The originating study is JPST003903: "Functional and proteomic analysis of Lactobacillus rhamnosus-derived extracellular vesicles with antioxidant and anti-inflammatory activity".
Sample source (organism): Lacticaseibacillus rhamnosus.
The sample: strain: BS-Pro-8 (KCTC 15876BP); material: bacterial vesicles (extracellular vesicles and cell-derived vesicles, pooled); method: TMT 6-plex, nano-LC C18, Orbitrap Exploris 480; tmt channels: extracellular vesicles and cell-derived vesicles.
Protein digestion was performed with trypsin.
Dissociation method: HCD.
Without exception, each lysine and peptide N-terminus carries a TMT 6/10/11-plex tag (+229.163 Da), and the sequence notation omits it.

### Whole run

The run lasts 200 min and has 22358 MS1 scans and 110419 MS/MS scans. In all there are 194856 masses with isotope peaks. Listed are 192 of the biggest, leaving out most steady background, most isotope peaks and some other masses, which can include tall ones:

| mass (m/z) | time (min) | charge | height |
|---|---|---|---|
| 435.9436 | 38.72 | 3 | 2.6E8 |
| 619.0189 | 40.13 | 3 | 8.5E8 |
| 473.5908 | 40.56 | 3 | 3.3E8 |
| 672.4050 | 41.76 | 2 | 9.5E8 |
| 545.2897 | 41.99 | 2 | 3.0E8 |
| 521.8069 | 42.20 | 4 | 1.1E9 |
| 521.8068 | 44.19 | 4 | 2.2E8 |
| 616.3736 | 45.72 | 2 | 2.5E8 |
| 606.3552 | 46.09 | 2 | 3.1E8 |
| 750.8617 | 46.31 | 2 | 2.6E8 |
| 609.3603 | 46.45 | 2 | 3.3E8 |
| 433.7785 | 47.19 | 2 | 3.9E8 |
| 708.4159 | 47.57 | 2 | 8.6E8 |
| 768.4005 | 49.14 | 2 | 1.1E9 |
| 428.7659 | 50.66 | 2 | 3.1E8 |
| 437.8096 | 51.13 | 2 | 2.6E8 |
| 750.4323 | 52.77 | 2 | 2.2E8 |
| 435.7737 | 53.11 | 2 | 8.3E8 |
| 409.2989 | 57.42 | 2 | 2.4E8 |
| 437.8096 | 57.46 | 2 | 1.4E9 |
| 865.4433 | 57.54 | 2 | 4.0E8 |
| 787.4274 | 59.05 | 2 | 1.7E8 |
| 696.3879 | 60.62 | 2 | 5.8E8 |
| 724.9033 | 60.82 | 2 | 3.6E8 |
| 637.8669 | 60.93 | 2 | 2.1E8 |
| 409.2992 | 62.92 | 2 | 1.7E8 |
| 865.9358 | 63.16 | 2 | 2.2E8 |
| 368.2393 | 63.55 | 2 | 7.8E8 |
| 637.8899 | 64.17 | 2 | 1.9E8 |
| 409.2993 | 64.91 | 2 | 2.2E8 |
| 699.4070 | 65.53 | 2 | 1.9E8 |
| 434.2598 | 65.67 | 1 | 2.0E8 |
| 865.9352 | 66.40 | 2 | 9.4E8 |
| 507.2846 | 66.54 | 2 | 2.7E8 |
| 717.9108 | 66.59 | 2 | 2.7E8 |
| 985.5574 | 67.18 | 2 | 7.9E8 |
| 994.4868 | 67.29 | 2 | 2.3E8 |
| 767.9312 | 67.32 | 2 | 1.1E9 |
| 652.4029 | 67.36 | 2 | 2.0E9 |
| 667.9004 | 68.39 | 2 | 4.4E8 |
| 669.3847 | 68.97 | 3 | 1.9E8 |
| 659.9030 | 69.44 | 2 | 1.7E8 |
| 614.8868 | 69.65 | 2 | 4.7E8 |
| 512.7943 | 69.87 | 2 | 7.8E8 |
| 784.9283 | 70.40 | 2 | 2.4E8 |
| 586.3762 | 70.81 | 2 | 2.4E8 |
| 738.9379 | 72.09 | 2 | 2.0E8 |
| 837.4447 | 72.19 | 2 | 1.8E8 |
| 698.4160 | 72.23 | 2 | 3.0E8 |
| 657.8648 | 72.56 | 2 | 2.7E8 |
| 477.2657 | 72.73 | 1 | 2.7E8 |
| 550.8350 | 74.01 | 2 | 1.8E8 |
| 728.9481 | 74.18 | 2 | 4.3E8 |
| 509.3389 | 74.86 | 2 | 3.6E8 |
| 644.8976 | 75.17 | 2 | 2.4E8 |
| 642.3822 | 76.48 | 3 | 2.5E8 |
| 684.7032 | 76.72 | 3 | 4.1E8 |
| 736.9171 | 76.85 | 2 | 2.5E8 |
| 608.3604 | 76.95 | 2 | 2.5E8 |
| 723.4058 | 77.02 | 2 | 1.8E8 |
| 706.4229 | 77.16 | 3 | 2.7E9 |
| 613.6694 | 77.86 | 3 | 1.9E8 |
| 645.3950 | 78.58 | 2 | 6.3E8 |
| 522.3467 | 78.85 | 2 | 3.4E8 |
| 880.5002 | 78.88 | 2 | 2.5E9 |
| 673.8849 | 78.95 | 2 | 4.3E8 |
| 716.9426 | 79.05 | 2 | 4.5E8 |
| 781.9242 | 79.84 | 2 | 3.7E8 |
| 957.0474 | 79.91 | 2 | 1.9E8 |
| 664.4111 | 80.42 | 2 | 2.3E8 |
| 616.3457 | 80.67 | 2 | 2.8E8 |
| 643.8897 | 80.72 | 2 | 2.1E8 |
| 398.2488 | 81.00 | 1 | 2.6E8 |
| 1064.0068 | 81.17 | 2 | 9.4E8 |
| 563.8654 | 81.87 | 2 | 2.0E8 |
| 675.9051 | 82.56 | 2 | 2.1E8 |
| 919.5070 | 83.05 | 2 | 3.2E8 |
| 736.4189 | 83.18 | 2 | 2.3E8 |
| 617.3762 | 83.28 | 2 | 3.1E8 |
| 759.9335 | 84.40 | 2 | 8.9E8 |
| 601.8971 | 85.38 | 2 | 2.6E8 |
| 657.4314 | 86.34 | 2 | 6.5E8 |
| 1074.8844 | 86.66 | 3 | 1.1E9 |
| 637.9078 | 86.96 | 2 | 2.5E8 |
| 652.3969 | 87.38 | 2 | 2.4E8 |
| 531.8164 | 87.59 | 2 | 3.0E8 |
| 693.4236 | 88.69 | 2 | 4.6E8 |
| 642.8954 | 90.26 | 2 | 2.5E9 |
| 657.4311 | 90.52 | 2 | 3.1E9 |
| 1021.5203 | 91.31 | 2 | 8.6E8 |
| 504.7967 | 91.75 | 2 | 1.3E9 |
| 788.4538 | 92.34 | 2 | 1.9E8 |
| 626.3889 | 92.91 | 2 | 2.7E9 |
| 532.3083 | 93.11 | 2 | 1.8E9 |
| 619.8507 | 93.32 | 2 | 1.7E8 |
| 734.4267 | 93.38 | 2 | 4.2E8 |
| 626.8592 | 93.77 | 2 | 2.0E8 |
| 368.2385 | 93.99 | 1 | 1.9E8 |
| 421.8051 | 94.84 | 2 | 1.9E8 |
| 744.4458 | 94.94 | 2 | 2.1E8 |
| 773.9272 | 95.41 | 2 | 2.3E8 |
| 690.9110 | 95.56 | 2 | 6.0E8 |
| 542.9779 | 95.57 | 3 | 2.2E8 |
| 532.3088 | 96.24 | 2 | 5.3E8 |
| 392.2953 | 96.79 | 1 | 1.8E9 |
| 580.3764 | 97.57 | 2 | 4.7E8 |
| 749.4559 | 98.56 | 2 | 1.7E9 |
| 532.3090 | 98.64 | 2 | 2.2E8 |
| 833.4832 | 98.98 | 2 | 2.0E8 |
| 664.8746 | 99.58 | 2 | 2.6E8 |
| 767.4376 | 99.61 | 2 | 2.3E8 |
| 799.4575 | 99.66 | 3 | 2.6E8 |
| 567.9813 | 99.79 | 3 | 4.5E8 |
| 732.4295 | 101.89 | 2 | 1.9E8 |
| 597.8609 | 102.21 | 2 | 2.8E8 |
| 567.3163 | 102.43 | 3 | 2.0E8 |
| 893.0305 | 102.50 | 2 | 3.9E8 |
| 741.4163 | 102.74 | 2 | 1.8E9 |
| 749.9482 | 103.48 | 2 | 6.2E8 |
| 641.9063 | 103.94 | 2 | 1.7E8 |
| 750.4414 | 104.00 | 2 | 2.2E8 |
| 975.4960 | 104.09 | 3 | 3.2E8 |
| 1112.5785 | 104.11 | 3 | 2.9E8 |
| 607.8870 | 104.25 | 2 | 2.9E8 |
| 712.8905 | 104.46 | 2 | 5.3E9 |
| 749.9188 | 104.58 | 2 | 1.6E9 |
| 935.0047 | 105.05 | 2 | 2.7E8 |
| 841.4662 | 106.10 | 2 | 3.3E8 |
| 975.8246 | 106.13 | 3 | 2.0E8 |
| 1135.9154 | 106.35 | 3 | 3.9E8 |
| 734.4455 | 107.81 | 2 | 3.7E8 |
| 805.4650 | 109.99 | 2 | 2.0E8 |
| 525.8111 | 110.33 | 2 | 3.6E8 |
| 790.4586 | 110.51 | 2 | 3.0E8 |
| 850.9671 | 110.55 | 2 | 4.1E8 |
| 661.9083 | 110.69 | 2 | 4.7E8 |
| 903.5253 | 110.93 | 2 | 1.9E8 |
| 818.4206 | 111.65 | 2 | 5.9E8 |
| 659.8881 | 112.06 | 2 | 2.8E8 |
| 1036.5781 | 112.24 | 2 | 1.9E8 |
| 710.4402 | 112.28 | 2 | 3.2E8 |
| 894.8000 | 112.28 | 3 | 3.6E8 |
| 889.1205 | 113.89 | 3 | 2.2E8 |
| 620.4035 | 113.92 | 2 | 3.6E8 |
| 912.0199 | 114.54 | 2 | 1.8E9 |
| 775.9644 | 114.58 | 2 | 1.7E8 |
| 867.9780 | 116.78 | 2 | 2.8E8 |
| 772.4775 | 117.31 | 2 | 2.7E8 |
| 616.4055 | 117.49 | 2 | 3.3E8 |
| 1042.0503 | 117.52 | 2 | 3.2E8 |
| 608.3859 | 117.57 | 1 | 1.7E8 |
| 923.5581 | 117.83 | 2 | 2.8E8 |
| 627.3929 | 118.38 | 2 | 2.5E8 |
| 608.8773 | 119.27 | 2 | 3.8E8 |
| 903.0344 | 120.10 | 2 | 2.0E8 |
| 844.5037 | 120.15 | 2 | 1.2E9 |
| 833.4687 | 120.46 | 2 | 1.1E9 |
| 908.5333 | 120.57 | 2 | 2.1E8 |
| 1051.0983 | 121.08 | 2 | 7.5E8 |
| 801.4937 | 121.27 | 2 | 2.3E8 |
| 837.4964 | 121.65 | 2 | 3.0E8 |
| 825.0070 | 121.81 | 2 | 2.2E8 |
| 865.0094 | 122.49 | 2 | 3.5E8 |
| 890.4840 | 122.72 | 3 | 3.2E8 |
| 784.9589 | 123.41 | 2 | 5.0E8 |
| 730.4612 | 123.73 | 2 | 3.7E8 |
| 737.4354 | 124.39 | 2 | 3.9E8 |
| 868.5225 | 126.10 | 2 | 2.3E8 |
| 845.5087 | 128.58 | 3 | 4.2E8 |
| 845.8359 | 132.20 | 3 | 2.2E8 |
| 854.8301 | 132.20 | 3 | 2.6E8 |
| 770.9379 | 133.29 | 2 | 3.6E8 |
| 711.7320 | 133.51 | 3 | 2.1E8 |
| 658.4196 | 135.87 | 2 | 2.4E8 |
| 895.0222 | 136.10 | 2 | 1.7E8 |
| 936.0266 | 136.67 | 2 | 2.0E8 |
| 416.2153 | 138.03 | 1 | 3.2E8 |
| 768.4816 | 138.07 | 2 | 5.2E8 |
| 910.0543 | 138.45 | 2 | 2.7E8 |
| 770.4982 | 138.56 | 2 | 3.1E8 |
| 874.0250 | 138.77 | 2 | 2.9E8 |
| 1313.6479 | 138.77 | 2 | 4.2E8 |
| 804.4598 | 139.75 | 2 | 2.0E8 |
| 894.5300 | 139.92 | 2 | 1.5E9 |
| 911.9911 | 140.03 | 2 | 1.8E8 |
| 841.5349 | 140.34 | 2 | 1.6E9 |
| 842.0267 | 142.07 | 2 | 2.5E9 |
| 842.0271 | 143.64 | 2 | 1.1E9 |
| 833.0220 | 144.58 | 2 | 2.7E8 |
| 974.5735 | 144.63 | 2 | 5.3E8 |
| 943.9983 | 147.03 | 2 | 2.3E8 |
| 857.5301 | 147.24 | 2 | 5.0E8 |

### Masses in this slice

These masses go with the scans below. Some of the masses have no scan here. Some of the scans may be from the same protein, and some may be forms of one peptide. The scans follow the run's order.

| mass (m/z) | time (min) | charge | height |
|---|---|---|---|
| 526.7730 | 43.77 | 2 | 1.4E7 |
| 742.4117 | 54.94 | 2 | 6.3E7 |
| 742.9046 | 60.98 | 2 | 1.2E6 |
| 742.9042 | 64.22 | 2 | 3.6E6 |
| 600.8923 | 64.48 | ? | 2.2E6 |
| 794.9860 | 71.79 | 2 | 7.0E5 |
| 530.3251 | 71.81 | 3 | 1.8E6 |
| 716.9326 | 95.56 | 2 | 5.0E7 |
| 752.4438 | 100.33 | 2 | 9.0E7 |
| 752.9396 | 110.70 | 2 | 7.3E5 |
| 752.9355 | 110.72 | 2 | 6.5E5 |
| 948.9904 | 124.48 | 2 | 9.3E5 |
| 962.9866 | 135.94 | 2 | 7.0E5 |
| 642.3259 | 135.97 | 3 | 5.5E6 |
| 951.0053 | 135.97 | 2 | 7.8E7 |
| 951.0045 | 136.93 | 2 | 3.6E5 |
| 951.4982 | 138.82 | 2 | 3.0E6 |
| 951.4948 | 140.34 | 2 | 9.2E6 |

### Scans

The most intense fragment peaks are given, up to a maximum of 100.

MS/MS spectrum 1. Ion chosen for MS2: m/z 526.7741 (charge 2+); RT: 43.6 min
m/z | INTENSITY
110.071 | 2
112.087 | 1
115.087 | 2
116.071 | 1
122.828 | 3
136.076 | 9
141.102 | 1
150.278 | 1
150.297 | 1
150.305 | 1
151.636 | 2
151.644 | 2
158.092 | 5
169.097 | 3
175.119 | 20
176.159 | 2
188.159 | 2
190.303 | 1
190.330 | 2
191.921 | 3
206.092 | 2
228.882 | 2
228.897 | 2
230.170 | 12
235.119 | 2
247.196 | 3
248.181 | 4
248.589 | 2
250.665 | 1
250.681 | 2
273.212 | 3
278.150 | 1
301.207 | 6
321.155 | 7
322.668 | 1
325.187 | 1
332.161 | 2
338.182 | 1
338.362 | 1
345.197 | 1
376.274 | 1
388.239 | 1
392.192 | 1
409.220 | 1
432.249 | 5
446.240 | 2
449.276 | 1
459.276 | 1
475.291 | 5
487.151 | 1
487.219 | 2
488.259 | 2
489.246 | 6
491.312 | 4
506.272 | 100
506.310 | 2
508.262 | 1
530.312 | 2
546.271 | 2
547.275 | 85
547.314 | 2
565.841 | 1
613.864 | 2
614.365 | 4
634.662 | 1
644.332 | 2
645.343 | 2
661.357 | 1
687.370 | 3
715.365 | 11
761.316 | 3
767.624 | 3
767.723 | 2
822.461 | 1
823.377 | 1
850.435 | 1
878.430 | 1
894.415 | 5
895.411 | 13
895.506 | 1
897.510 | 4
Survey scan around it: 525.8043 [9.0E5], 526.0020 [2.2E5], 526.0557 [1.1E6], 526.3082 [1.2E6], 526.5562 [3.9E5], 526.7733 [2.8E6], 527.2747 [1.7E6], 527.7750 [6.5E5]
Annotated peaks:
immonium R-NH3 112.087
immonium Y 136.076
internal-PA-CO 141.102
y1-NH3 158.092
internal-PA 169.097
y1 175.119
intact tag 230.170
a1 273.212
b1 301.207
y2-NH3 321.155
internal-PAY 332.161
y2 338.182
y3-NH3 392.192
y3 409.220
b2 432.249
y4-H2O 488.259
y4-NH3 489.246
y4 506.272
b3 547.275
b4 644.332
a5 687.370
b5 715.365
a6 850.435
b6 878.430
Candidates, best first:
1. AMDPAYR (90%)
Protein: Oligopeptide ABC transporter substrate-binding protein (H0N82_03755, A0A853J255)

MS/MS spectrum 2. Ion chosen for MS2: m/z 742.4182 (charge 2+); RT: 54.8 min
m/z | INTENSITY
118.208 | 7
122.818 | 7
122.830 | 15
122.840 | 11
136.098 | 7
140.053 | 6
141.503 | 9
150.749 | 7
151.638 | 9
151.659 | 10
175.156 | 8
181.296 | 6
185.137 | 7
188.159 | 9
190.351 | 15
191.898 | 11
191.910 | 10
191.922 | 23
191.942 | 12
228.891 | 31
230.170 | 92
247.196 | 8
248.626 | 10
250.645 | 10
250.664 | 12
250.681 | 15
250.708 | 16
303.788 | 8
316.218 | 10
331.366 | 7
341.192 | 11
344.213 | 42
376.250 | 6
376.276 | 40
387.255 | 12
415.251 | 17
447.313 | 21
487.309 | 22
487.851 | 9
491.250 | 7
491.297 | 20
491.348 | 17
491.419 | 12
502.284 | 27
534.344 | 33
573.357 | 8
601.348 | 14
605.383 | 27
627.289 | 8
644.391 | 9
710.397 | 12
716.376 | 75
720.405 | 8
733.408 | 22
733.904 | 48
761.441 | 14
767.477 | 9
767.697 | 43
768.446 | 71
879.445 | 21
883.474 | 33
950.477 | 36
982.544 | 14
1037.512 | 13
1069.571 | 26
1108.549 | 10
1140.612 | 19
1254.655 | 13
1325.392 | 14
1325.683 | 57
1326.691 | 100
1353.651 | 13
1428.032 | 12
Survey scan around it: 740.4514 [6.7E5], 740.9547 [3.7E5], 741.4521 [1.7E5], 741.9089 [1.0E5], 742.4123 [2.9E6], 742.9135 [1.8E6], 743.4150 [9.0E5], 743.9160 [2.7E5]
Annotated peaks:
intact tag 230.170
a1 316.218
b1 344.213
y1 376.276
a2 387.255
b2 415.251
y2 447.313
b3 502.284
y3 534.344
a4 573.357
b4 601.348
y4 605.383
b5 716.376
prec-H2O++ 733.408
prec-NH3++ 733.904
y5 768.446
b6 879.445
y6 883.474
b7 950.477
y7 982.544
b8 1037.512
y8 1069.571
b9 1108.549
y9 1140.612
Candidates, best first:
1. NASVDYASAK (90%)
Protein: Oligopeptide ABC transporter substrate-binding protein (H0N82_03755, A0A853J255)

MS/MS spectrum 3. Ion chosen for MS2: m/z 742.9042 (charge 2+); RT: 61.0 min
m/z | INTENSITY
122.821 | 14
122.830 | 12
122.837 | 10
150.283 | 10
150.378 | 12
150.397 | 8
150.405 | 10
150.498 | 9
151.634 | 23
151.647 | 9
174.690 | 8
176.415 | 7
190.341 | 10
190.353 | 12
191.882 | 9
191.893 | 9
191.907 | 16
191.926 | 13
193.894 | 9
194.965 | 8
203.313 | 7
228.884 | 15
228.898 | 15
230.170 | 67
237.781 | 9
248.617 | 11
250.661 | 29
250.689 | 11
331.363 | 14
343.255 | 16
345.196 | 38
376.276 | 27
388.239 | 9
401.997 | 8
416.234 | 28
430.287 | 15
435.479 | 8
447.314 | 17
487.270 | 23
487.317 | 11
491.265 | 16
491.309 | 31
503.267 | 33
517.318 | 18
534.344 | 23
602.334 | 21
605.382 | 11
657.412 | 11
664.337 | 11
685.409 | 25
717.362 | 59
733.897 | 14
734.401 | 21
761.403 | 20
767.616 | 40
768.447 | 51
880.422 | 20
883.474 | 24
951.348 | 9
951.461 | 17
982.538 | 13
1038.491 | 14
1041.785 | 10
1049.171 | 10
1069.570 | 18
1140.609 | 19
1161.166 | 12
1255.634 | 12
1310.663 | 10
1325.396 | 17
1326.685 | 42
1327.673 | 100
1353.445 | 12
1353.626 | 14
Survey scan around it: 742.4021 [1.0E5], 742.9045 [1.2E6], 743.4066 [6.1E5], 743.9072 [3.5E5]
Compared with scan 2, the neutral mass is about 0.97 Da heavier. Recurring here: scan 2's y2, y3, y4, y5, y6, y7, y8 and y9. Moved by the same mass: scan 2's b2 to 416.234, b3 to 503.267, b4 to 602.334, b5 to 717.362, b6 to 880.422.
Annotated peaks:
intact tag 230.170
b1 345.196
y1 376.276
a2 388.239
b2 416.234
y2-NH3 430.287
y2 447.314
b3 503.267
y3-NH3 517.318
y3 534.344
b4 602.334
y4 605.382
b5 717.362
prec-H2O++ 733.897
prec-H2O++ M+1 734.401
y5 768.447
b6 880.422
y6 883.474
b7 951.461
y7 982.538
b8 1038.491
y8 1069.570
y9 1140.609
Candidates, best first:
1. N(deam)ASVDYASAK (99%)
Protein: Oligopeptide ABC transporter substrate-binding protein (H0N82_03755, A0A853J255)

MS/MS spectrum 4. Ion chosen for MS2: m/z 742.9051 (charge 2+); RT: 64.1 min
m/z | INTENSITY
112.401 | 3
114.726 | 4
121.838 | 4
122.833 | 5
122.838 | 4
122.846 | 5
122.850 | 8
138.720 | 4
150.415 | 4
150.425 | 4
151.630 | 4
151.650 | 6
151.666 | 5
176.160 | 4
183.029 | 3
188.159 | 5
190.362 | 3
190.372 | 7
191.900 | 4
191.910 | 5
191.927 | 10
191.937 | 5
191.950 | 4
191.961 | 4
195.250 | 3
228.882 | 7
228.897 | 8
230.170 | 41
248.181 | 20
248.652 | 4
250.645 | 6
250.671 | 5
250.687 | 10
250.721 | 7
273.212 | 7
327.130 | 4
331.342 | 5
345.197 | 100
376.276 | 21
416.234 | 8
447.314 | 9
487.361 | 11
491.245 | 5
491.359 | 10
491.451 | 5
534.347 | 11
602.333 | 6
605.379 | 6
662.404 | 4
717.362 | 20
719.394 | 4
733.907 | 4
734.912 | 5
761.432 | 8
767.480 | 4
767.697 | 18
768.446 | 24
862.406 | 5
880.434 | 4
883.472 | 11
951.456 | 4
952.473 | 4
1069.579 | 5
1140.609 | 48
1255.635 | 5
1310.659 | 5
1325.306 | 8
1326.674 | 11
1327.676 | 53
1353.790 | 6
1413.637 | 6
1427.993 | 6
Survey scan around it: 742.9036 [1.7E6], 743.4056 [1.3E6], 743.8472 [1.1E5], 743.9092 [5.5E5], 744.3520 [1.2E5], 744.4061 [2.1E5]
The same precursor as scan 3, but 3 min later. Recurring here: that scan's y1, y2, y3, y4, y5, y6, y8 and y9.
Annotated peaks:
intact tag 230.170
b1 345.197
y1 376.276
b2 416.234
y2 447.314
y3 534.347
b4 602.333
y4 605.379
b5 717.362
y5 768.446
b6-H2O 862.406
y6 883.472
b7 951.456
y8 1069.579
y9 1140.609
Candidates, best first:
1. N(deam)ASVDYASAK (99%)
Protein: Oligopeptide ABC transporter substrate-binding protein (H0N82_03755, A0A853J255)

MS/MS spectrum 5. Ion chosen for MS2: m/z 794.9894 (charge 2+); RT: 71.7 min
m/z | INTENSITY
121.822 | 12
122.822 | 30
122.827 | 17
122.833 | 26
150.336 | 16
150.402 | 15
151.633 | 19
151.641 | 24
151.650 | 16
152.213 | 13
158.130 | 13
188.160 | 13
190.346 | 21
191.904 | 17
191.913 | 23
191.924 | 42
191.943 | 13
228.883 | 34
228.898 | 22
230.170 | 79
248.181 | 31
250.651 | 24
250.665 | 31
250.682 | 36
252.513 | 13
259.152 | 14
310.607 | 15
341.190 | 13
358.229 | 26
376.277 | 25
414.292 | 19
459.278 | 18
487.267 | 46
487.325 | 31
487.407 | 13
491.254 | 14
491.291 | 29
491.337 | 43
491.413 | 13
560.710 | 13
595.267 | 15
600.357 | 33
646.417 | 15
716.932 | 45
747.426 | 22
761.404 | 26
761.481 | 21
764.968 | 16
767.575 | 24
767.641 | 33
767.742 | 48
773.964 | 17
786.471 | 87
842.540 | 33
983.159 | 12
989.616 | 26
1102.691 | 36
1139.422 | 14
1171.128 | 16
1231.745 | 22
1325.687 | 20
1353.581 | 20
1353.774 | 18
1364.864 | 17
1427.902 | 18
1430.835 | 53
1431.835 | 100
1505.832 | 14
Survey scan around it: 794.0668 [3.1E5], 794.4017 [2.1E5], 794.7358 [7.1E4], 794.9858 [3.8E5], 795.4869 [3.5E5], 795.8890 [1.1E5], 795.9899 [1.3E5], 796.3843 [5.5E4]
Annotated peaks:
intact tag 230.170
b1 358.229
a2 459.278
b2 487.267
b3 600.357
y3 646.417
b4 747.426
prec-NH3++ 786.471
y5 842.540
y6 989.616
y7 1102.691
y8 1231.745
Candidates, best first:
1. QEIFPVNKR (90%)
Protein: Oligopeptide ABC transporter substrate-binding protein (H0N82_03755, A0A853J255)

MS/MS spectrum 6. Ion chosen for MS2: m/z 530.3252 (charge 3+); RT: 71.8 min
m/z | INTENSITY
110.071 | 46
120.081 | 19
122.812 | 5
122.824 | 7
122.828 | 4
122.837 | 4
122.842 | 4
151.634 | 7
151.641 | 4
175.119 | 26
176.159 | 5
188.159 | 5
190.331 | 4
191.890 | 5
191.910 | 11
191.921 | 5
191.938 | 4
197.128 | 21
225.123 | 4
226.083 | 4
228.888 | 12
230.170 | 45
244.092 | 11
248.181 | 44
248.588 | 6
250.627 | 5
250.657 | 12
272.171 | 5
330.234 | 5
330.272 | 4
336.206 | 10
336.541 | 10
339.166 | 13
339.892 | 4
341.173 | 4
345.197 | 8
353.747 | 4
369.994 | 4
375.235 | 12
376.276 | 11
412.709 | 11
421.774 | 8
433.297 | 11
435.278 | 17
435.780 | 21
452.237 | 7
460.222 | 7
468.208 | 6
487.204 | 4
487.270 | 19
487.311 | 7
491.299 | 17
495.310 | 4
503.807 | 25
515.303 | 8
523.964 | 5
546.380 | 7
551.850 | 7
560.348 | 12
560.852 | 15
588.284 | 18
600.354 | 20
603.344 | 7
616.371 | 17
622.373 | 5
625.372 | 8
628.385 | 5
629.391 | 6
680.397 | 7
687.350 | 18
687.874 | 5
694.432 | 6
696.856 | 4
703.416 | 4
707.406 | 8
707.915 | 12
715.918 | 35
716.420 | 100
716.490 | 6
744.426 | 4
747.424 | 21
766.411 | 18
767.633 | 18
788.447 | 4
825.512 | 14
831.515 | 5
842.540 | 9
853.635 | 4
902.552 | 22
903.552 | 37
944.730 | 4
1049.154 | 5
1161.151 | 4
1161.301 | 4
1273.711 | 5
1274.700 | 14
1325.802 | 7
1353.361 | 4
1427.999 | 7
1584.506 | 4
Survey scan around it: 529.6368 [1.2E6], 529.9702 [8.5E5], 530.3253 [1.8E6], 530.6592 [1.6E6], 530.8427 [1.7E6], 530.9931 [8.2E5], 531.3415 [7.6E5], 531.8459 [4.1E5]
Same neutral mass as scan 5, in a different charge state and at about the same time. Recurring here: that scan's b2, b3, b4 and y5.
Annotated peaks:
immonium F 120.081
y1 175.119
intact tag 230.170
a1 330.234
y5++ 421.774
b2 487.270
y6++ 495.310
y7++ 551.850
b3 600.354
y8++ 616.371
y3-NH3 629.391
b4 747.424
y5-NH3 825.512
y5 842.540
Candidates, best first:
1. QEIFPVNKR (99%)
Protein: Oligopeptide ABC transporter substrate-binding protein (H0N82_03755, A0A853J255)
Probably co-isolated: DDQVHYIDLSR/3 at m/z 530.61, with y3 375.235, b2 460.222, b3 588.284, y5 603.344, b4 687.350, y6 766.411

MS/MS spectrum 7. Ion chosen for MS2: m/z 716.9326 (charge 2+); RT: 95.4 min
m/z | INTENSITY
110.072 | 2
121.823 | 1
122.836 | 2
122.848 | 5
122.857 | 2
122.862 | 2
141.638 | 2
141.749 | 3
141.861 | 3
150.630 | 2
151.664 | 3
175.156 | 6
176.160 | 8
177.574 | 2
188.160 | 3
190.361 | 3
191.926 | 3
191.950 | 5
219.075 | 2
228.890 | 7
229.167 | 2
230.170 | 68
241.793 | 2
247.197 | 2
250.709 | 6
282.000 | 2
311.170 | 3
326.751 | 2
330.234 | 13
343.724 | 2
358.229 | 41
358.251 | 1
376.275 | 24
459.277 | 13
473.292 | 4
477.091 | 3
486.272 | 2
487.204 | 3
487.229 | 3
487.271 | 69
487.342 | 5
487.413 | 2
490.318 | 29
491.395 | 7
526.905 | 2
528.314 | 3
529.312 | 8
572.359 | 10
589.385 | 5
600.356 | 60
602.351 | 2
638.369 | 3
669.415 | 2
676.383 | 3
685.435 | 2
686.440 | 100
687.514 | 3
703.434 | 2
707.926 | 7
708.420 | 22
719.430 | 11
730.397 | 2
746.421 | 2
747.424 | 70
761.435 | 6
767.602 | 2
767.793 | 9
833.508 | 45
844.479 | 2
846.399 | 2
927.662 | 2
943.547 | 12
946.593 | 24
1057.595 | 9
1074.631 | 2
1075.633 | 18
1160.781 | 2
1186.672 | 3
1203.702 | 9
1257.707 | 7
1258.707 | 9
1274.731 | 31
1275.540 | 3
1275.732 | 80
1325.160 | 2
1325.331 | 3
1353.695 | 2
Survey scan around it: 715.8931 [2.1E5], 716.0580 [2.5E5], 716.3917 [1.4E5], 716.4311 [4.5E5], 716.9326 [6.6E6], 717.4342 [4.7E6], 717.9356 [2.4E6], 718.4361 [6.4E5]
Relative to scan 6, the neutral mass is about 156.10 Da lighter. The peaks in common include scan 6's b2, b3 and b4. Shifted by that mass, divided by the ion's charge: that scan's y5 to 686.440 (y4 here), y5++ to 343.724 (y4++ here).
Annotated peaks:
intact tag 230.170
internal-PVN 311.170
a1 330.234
y4++ 343.724
b1 358.229
y1 376.275
a2 459.277
y2-NH3 473.292
b2 487.271
y2 490.318
y7-H2O++ 529.312
a3 572.359
y3 589.385
b3 600.356
y4-NH3 669.415
y4 686.440
prec-H2O++ 707.926
prec-NH3++ 708.420
a4 719.430
b4-NH3 730.397
b4 747.424
y5 833.508
b5 844.479
b6 943.547
y6 946.593
b7 1057.595
y7 1075.633
Candidates, best first:
1. QEIFPVNK (99%)
Protein: Oligopeptide ABC transporter substrate-binding protein (H0N82_03755, A0A853J255)

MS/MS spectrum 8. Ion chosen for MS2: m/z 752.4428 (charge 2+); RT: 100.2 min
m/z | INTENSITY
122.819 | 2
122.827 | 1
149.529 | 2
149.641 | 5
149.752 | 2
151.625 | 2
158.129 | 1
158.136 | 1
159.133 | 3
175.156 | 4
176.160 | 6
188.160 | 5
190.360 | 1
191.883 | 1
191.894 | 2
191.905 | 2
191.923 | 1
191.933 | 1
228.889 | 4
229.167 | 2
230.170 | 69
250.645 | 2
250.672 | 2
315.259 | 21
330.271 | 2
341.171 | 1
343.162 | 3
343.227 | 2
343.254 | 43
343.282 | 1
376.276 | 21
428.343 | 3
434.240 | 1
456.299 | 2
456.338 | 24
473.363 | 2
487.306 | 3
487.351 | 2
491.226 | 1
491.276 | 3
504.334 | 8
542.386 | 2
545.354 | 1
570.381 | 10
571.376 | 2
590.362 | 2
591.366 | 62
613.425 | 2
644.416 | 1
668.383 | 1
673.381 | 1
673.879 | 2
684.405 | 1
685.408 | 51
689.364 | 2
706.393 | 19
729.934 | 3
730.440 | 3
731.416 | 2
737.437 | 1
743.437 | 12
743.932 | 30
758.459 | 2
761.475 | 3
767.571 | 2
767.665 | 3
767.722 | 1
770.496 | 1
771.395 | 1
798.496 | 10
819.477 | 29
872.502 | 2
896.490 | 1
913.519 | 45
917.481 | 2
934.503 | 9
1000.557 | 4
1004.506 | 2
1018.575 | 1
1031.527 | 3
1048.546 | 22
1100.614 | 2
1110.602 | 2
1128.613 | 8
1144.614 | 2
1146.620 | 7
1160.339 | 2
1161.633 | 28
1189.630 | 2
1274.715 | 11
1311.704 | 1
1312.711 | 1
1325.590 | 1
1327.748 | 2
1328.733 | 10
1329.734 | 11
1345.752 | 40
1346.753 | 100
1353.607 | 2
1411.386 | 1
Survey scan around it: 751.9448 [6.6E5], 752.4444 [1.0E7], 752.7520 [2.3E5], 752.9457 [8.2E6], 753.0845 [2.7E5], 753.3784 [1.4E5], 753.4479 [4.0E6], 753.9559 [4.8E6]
Annotated peaks:
intact tag 230.170
a1 315.259
internal-LND 343.162
b1 343.254
y1 376.276
a2 428.343
b2 456.338
y2-NH3 487.306
y2 504.334
a3 542.386
b3 570.381
y3 591.366
b4-NH3 668.383
b4 685.408
y4-NH3 689.364
y4 706.393
prec-H2O++ 743.437
prec-NH3++ 743.932
a5 770.496
b5 798.496
y5 819.477
b6-NH3 896.490
b6 913.519
y6-NH3 917.481
y6 934.503
b7 1000.557
y7-NH3 1031.527
y7 1048.546
a8 1100.614
b8-H2O 1110.602
b8 1128.613
y8-NH3 1144.614
y8 1161.633
Candidates, best first:
1. LLNDIDSQK (99%)
Protein: Oligopeptide ABC transporter substrate-binding protein (H0N82_03755, A0A853J255)

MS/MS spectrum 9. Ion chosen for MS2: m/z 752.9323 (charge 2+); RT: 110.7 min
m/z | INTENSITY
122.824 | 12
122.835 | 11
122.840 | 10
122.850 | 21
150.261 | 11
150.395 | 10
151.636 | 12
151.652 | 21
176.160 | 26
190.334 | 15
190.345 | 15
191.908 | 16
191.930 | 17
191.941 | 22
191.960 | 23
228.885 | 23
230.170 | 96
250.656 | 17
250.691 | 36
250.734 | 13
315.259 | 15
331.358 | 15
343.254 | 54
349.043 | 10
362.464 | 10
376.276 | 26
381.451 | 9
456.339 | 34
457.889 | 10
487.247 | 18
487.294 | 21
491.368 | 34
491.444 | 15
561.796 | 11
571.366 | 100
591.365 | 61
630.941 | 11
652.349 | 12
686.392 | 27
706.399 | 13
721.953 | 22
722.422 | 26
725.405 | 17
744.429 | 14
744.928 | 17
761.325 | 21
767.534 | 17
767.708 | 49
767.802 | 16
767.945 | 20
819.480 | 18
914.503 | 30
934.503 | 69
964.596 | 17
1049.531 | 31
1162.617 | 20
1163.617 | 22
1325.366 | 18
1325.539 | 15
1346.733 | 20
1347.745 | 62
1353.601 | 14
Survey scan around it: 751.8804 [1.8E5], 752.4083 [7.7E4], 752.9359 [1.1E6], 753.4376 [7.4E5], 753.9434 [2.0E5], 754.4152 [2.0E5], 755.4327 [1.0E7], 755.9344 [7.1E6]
Against scan 8, the neutral mass is about 0.98 Da heavier. Recurring here: scan 8's b1, b2, y1, y3, y4, y5 and y6. Moved by the same mass: scan 8's b3 to 571.366, b4 to 686.392, b6 to 914.503, y7 to 1049.531, y8 to 1162.617.
Annotated peaks:
intact tag 230.170
a1 315.259
b1 343.254
y1 376.276
b2 456.339
b3 571.366
y3 591.365
b4 686.392
y4 706.399
prec-NH3++ 744.429
prec-NH3++ M+1 744.928
y5 819.480
b6 914.503
y6 934.503
y7 1049.531
y8 1162.617
y8 M+1 1163.617
Candidates, best first:
1. LLN(deam)DIDSQK (99%)
Protein: Oligopeptide ABC transporter substrate-binding protein (H0N82_03755, A0A853J255)

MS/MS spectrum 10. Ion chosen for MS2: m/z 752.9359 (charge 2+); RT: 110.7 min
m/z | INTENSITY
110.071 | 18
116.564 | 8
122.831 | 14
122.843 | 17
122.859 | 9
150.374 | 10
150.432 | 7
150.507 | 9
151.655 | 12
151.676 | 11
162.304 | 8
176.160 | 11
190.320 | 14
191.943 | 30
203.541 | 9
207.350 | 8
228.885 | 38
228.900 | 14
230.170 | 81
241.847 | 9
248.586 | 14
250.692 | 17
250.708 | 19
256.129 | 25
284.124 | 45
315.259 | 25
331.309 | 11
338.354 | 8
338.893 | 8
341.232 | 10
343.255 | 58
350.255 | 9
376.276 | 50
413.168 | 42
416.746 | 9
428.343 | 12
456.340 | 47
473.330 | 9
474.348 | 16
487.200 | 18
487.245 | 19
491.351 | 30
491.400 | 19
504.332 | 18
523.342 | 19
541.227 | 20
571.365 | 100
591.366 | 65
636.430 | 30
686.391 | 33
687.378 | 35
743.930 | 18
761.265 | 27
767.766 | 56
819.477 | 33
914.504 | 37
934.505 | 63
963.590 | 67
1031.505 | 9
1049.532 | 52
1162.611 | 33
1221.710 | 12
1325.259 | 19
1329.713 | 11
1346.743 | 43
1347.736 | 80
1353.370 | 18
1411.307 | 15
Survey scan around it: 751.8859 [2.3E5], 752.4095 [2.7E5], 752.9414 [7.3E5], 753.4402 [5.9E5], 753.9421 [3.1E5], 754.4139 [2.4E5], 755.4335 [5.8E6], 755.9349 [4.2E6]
The same precursor as scan 9 and at about the same time. Shared peaks include scan 9's b4, b6, y1, y3, y5, y6, y7 and y8.
Annotated peaks:
intact tag 230.170
a1 315.259
b1 343.255
y1 376.276
a2 428.343
b2 456.340
y2 504.332
b3 571.365
y3 591.366
b4 686.391
prec-H2O++ 743.930
y5 819.477
b6 914.504
y6 934.505
y7 1049.532
y8 1162.611
Candidates, best first:
1. LLN(deam)DIDSQK (99%)
Protein: Oligopeptide ABC transporter substrate-binding protein (H0N82_03755, A0A853J255)

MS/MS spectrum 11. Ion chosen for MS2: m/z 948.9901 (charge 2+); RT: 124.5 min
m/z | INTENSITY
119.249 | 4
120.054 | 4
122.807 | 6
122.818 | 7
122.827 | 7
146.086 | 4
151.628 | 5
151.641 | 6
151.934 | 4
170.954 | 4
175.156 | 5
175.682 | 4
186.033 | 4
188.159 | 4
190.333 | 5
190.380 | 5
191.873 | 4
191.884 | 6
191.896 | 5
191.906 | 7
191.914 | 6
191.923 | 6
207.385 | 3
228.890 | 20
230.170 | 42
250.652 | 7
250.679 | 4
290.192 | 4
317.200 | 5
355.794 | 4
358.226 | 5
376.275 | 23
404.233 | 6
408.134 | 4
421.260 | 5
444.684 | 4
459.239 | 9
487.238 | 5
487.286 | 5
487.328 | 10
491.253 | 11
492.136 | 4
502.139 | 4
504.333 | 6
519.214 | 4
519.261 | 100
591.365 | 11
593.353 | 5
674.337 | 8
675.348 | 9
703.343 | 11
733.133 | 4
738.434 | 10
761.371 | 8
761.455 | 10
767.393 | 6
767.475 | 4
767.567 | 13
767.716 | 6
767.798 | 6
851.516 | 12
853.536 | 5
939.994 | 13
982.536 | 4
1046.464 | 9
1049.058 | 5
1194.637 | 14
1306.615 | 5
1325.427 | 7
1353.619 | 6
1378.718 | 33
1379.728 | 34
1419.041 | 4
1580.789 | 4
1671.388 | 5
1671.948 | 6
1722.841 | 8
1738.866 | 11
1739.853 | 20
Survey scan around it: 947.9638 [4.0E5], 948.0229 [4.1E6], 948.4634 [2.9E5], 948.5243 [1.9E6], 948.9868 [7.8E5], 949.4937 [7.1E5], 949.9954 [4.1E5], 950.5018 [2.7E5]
Annotated peaks:
intact tag 230.170
b1 317.200
y1 376.275
b2 404.233
y2 504.333
b3 519.261
y3 591.365
a5 675.348
b5 703.343
y4 738.434
y5 851.516
b8 1046.464
y8 1194.637
b10 1306.615
y10 1378.718
y10 M+1 1379.728
y12 1580.789
Candidates, best first:
1. SSDPSPMDLFSQK (99%)
Protein: Oligopeptide ABC transporter substrate-binding protein (H0N82_03755, A0A853J255)

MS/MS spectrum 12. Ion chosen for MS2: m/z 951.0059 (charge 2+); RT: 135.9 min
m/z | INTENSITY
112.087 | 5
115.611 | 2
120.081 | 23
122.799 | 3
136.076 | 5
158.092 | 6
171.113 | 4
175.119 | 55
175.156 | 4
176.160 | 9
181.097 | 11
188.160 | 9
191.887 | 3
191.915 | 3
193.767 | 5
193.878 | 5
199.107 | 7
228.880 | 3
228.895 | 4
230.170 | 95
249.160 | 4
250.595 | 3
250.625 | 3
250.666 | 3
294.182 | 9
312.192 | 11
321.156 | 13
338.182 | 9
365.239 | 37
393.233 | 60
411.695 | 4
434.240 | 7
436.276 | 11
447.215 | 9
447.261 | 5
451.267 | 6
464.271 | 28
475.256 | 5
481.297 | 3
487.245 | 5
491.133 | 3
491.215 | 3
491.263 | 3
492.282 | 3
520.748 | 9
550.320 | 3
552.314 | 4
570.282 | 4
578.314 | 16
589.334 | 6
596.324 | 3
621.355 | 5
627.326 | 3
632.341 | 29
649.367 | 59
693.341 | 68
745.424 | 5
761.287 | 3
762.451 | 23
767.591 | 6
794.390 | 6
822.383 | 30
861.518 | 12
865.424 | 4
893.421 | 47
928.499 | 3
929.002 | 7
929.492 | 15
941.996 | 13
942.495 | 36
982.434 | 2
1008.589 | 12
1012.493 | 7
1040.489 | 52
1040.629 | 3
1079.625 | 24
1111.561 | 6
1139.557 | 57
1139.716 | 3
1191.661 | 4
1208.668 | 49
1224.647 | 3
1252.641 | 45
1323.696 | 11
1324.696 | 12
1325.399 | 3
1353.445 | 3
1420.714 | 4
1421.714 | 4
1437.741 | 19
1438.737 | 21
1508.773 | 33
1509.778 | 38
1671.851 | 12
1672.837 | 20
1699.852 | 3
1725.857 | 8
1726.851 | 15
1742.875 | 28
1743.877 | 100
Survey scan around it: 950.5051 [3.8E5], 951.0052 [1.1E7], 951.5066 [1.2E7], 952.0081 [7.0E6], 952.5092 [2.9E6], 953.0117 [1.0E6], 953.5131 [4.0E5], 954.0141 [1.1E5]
Annotated peaks:
immonium R-NH3 112.087
immonium F 120.081
immonium Y 136.076
y1-NH3 158.092
internal-PT-CO 171.113
y1 175.119
internal-PT-H2O 181.097
internal-PT 199.107
intact tag 230.170
internal-IPT-H2O 294.182
internal-IPT 312.192
y2-NH3 321.156
y2 338.182
a1 365.239
b1 393.233
y3-NH3 434.240
a2 436.276
y3 451.267
b2 464.271
internal-PTLY 475.256
a3 550.320
y4 552.314
b3 578.314
y10-NH3++ 596.324
y5-NH3 632.341
y5 649.367
b4 693.341
y6-NH3 745.424
y6 762.451
a5 794.390
b5 822.383
y7 861.518
a6 865.424
b6 893.421
prec-H2O++ 941.996
prec-NH3++ 942.495
y8 1008.589
a7 1012.493
b7 1040.489
y9 1079.625
a8 1111.561
b8 1139.557
y10 1208.668
a9 1224.647
b9 1252.641
y11 1323.696
y11 M+1 1324.696
y12-NH3 1420.714
y12-NH3 M+1 1421.714
y12 1437.741
y12 M+1 1438.737
y13 1508.773
y13 M+1 1509.778
Candidates, best first:
1. YANDEAFVIPTLYR (99%)
Protein: Oligopeptide ABC transporter substrate-binding protein (H0N82_03755, A0A853J255)

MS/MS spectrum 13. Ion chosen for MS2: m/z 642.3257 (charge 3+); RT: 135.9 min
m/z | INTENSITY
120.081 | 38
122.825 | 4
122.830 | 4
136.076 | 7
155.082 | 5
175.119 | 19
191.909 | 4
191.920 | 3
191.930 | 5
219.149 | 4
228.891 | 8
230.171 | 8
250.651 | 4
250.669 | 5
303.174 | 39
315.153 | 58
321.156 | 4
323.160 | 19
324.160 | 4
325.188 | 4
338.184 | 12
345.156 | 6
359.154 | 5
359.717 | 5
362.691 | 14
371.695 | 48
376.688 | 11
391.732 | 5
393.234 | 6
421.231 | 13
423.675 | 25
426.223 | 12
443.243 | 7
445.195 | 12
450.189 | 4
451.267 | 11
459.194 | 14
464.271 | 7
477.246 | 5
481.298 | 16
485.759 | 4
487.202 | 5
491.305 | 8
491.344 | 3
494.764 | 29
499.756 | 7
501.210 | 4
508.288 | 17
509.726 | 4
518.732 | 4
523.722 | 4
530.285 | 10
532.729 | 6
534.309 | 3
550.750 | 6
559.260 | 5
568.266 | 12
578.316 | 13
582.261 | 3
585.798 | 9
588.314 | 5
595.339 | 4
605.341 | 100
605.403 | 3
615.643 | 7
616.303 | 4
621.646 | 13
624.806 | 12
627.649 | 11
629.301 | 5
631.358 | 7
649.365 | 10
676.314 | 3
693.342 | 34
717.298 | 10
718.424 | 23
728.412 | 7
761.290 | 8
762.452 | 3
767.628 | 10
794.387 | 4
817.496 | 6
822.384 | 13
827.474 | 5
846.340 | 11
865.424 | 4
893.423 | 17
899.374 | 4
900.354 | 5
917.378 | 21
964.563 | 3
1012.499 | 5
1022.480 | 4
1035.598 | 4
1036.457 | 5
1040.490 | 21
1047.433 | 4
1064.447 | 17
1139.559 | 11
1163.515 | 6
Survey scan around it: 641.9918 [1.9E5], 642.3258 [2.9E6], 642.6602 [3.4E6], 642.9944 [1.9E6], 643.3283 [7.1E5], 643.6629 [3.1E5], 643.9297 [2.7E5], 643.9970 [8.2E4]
Compared with scan 12, this peptide measures about 23.96 Da heavier. Shared peaks include scan 12's b1, b2, b3, y1, y2, y3, y5 and y6. Shifted by that mass: scan 12's b4 to 717.298, b5 to 846.340, b6 to 917.378, b7 to 1064.447, b8 to 1163.515.
Annotated peaks:
immonium F 120.081
immonium Y 136.076
y1 175.119
intact tag 230.171
y2-NH3 321.156
y5++ 325.188
y2 338.184
b1 393.234
y3 451.267
b2 464.271
y4-H2O 534.309
b3 578.316
y5-H2O 631.358
y5 649.365
b4 717.298
y6 762.452
b5 846.340
b6-H2O 899.374
b6-NH3 900.354
b6 917.378
a7 1036.457
b7 1064.447
b8 1163.515
Candidates, best first:
1. YANDEAFVIPTLYR and an aluminium ion in place of three protons (+23.958 Da), position not fixed by the fragments (90%)
Protein: Oligopeptide ABC transporter substrate-binding protein (H0N82_03755, A0A853J255)

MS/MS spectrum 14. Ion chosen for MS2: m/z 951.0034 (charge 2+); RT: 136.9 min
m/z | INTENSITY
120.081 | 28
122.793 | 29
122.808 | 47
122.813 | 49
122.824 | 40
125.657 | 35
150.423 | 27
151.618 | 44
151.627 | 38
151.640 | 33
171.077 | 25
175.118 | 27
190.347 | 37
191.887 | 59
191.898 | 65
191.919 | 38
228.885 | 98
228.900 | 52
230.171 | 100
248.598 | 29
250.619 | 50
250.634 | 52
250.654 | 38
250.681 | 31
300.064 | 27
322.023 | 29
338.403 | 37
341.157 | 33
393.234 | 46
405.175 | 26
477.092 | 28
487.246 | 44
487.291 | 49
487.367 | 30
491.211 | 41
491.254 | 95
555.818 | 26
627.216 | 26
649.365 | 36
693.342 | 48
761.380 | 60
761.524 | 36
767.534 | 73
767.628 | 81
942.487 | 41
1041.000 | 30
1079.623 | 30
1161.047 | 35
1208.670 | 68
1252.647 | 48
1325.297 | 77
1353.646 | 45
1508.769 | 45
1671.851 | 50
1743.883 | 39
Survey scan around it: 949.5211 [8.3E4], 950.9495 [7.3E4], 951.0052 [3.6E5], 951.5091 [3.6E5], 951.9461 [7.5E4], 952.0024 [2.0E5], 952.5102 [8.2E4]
The same precursor as scan 12. Recurring here: that scan's b1, b4, b9, y1, y5, y9, y10 and y13.
Annotated peaks:
immonium F 120.081
y1 175.118
intact tag 230.171
b1 393.234
y5 649.365
b4 693.342
prec-NH3++ 942.487
y9 1079.623
y10 1208.670
b9 1252.647
y13 1508.769
Candidates, best first:
1. YANDEAFVIPTLYR (90%)
Protein: Oligopeptide ABC transporter substrate-binding protein (H0N82_03755, A0A853J255)

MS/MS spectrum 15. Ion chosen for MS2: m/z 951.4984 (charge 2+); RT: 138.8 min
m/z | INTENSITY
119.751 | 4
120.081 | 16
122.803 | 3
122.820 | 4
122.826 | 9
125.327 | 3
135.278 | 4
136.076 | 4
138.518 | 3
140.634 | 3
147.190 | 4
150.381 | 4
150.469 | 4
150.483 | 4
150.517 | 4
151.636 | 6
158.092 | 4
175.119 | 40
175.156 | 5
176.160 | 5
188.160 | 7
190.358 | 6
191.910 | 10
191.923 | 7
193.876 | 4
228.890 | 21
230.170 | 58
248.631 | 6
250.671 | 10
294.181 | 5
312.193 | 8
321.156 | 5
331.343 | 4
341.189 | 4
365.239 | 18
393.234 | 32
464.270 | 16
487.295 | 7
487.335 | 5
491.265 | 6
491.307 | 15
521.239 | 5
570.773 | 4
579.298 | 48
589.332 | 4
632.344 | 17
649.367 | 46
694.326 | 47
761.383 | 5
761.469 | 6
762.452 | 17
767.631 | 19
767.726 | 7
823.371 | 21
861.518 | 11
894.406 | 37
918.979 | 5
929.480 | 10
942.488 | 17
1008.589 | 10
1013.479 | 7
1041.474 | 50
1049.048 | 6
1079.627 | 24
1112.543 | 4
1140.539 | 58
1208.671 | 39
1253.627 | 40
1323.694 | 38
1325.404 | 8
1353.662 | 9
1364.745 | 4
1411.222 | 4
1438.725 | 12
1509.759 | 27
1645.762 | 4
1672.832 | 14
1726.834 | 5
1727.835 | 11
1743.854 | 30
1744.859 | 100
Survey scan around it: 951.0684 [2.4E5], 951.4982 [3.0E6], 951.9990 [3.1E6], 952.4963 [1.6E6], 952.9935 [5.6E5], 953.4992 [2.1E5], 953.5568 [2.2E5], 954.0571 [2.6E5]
Against scan 12, this peptide measures about 0.98 Da heavier. The peaks in common include scan 12's y1, y5, y6, y7, y8, y9, y10 and y11. Moved by the same mass: that scan's b3 to 579.298, b4 to 694.326, b5 to 823.371, b6 to 894.406, b7 to 1041.474.
Annotated peaks:
immonium F 120.081
immonium Y 136.076
y1-NH3 158.092
y1 175.119
intact tag 230.170
internal-IPT-H2O 294.181
internal-IPT 312.193
y2-NH3 321.156
a1 365.239
b1 393.234
b2 464.270
b3 579.298
y5-NH3 632.344
y5 649.367
b4 694.326
y6 762.452
b5 823.371
y7 861.518
b6 894.406
prec-H2O++ 942.488
y8 1008.589
a7 1013.479
b7 1041.474
y9 1079.627
a8 1112.543
b8 1140.539
y10 1208.671
b9 1253.627
y11 1323.694
y12 1438.725
y13 1509.759
Candidates, best first:
1. YAN(deam)DEAFVIPTLYR (99%)
Protein: Oligopeptide ABC transporter substrate-binding protein (H0N82_03755, A0A853J255)

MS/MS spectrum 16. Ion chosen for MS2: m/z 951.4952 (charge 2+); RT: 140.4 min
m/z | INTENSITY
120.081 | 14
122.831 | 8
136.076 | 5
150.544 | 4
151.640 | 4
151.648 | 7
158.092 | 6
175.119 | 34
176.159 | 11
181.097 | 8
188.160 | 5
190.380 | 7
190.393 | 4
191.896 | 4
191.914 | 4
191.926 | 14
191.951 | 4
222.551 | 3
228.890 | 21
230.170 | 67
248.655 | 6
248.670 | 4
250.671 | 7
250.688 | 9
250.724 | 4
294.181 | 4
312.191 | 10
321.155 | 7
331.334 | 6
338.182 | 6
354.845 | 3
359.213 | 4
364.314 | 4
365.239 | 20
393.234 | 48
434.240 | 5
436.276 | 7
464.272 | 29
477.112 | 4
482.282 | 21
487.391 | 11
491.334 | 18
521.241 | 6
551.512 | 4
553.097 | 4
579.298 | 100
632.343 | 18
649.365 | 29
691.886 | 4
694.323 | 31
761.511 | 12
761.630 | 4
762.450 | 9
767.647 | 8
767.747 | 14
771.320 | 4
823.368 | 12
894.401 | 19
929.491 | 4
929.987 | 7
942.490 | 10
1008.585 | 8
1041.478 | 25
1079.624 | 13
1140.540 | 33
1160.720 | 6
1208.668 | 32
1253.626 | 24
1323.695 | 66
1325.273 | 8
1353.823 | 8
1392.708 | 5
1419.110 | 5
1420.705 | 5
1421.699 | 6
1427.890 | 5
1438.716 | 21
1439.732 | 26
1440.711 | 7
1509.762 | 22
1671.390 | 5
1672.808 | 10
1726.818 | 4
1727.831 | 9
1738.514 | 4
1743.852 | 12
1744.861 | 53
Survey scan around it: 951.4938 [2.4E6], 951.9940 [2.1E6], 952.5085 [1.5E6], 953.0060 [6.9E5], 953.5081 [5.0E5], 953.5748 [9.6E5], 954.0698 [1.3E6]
The same precursor as scan 15, but 2 min later. Shared peaks include scan 15's y5, y6, y8, y9, y10, y11, y12 and y13.
Annotated peaks:
immonium F 120.081
immonium Y 136.076
y1-NH3 158.092
y1 175.119
intact tag 230.170
internal-IPT-H2O 294.181
internal-IPT 312.191
y2-NH3 321.155
y2 338.182
a1 365.239
b1 393.234
y3-NH3 434.240
a2 436.276
b2 464.272
b3 579.298
y5-NH3 632.343
y5 649.365
b4 694.323
y6 762.450
b5 823.368
b6 894.401
prec-H2O++ 942.490
y8 1008.585
b7 1041.478
y9 1079.624
b8 1140.540
y10 1208.668
b9 1253.626
y11 1323.695
y12-H2O 1420.705
y12-NH3 1421.699
y12 1438.716
y12 M+1 1439.732
y13 1509.762
Candidates, best first:
1. YAN(deam)DEAFVIPTLYR (99%)
Protein: Oligopeptide ABC transporter substrate-binding protein (H0N82_03755, A0A853J255)

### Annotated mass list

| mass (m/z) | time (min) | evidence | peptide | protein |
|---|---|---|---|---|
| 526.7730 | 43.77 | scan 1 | AMDPAYR | Oligopeptide ABC transporter substrate-binding protein (A0A853J255) |
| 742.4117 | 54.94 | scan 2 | NASVDYASAK | Oligopeptide ABC transporter substrate-binding protein (A0A853J255) |
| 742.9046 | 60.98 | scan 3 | N(deam)ASVDYASAK | Oligopeptide ABC transporter substrate-binding protein (A0A853J255) |
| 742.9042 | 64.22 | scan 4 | N(deam)ASVDYASAK | Oligopeptide ABC transporter substrate-binding protein (A0A853J255) |
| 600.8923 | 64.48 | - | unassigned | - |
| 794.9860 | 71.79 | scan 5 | QEIFPVNKR | Oligopeptide ABC transporter substrate-binding protein (A0A853J255) |
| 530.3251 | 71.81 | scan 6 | QEIFPVNKR | Oligopeptide ABC transporter substrate-binding protein (A0A853J255) |
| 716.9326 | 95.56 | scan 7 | QEIFPVNK | Oligopeptide ABC transporter substrate-binding protein (A0A853J255) |
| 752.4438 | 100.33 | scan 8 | LLNDIDSQK | Oligopeptide ABC transporter substrate-binding protein (A0A853J255) |
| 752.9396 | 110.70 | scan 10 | LLN(deam)DIDSQK | Oligopeptide ABC transporter substrate-binding protein (A0A853J255) |
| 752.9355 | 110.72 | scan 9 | LLN(deam)DIDSQK | Oligopeptide ABC transporter substrate-binding protein (A0A853J255) |
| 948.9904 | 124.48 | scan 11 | SSDPSPMDLFSQK | Oligopeptide ABC transporter substrate-binding protein (A0A853J255) |
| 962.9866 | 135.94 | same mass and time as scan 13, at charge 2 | YANDEAFVIPTLYR + an aluminium ion in place of three protons (+23.958 Da) (site open) | Oligopeptide ABC transporter substrate-binding protein (A0A853J255) |
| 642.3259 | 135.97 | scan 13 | YANDEAFVIPTLYR + an aluminium ion in place of three protons (+23.958 Da) (site open) | Oligopeptide ABC transporter substrate-binding protein (A0A853J255) |
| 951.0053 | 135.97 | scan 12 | YANDEAFVIPTLYR | Oligopeptide ABC transporter substrate-binding protein (A0A853J255) |
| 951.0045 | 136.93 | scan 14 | YANDEAFVIPTLYR | Oligopeptide ABC transporter substrate-binding protein (A0A853J255) |
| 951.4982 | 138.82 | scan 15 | YAN(deam)DEAFVIPTLYR | Oligopeptide ABC transporter substrate-binding protein (A0A853J255) |
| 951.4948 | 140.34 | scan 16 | YAN(deam)DEAFVIPTLYR | Oligopeptide ABC transporter substrate-binding protein (A0A853J255) |

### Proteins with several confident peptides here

- Scans 1, 2, 3, 4, 5, 6, 7, 8, 9, 10, 11, 12, 13, 14, 15 and 16: 7 peptides of Oligopeptide ABC transporter substrate-binding protein (H0N82_03755, A0A853J255). These scans cover residues 493-505, 521-536, 546-568 and 571-580 of its 597 residues.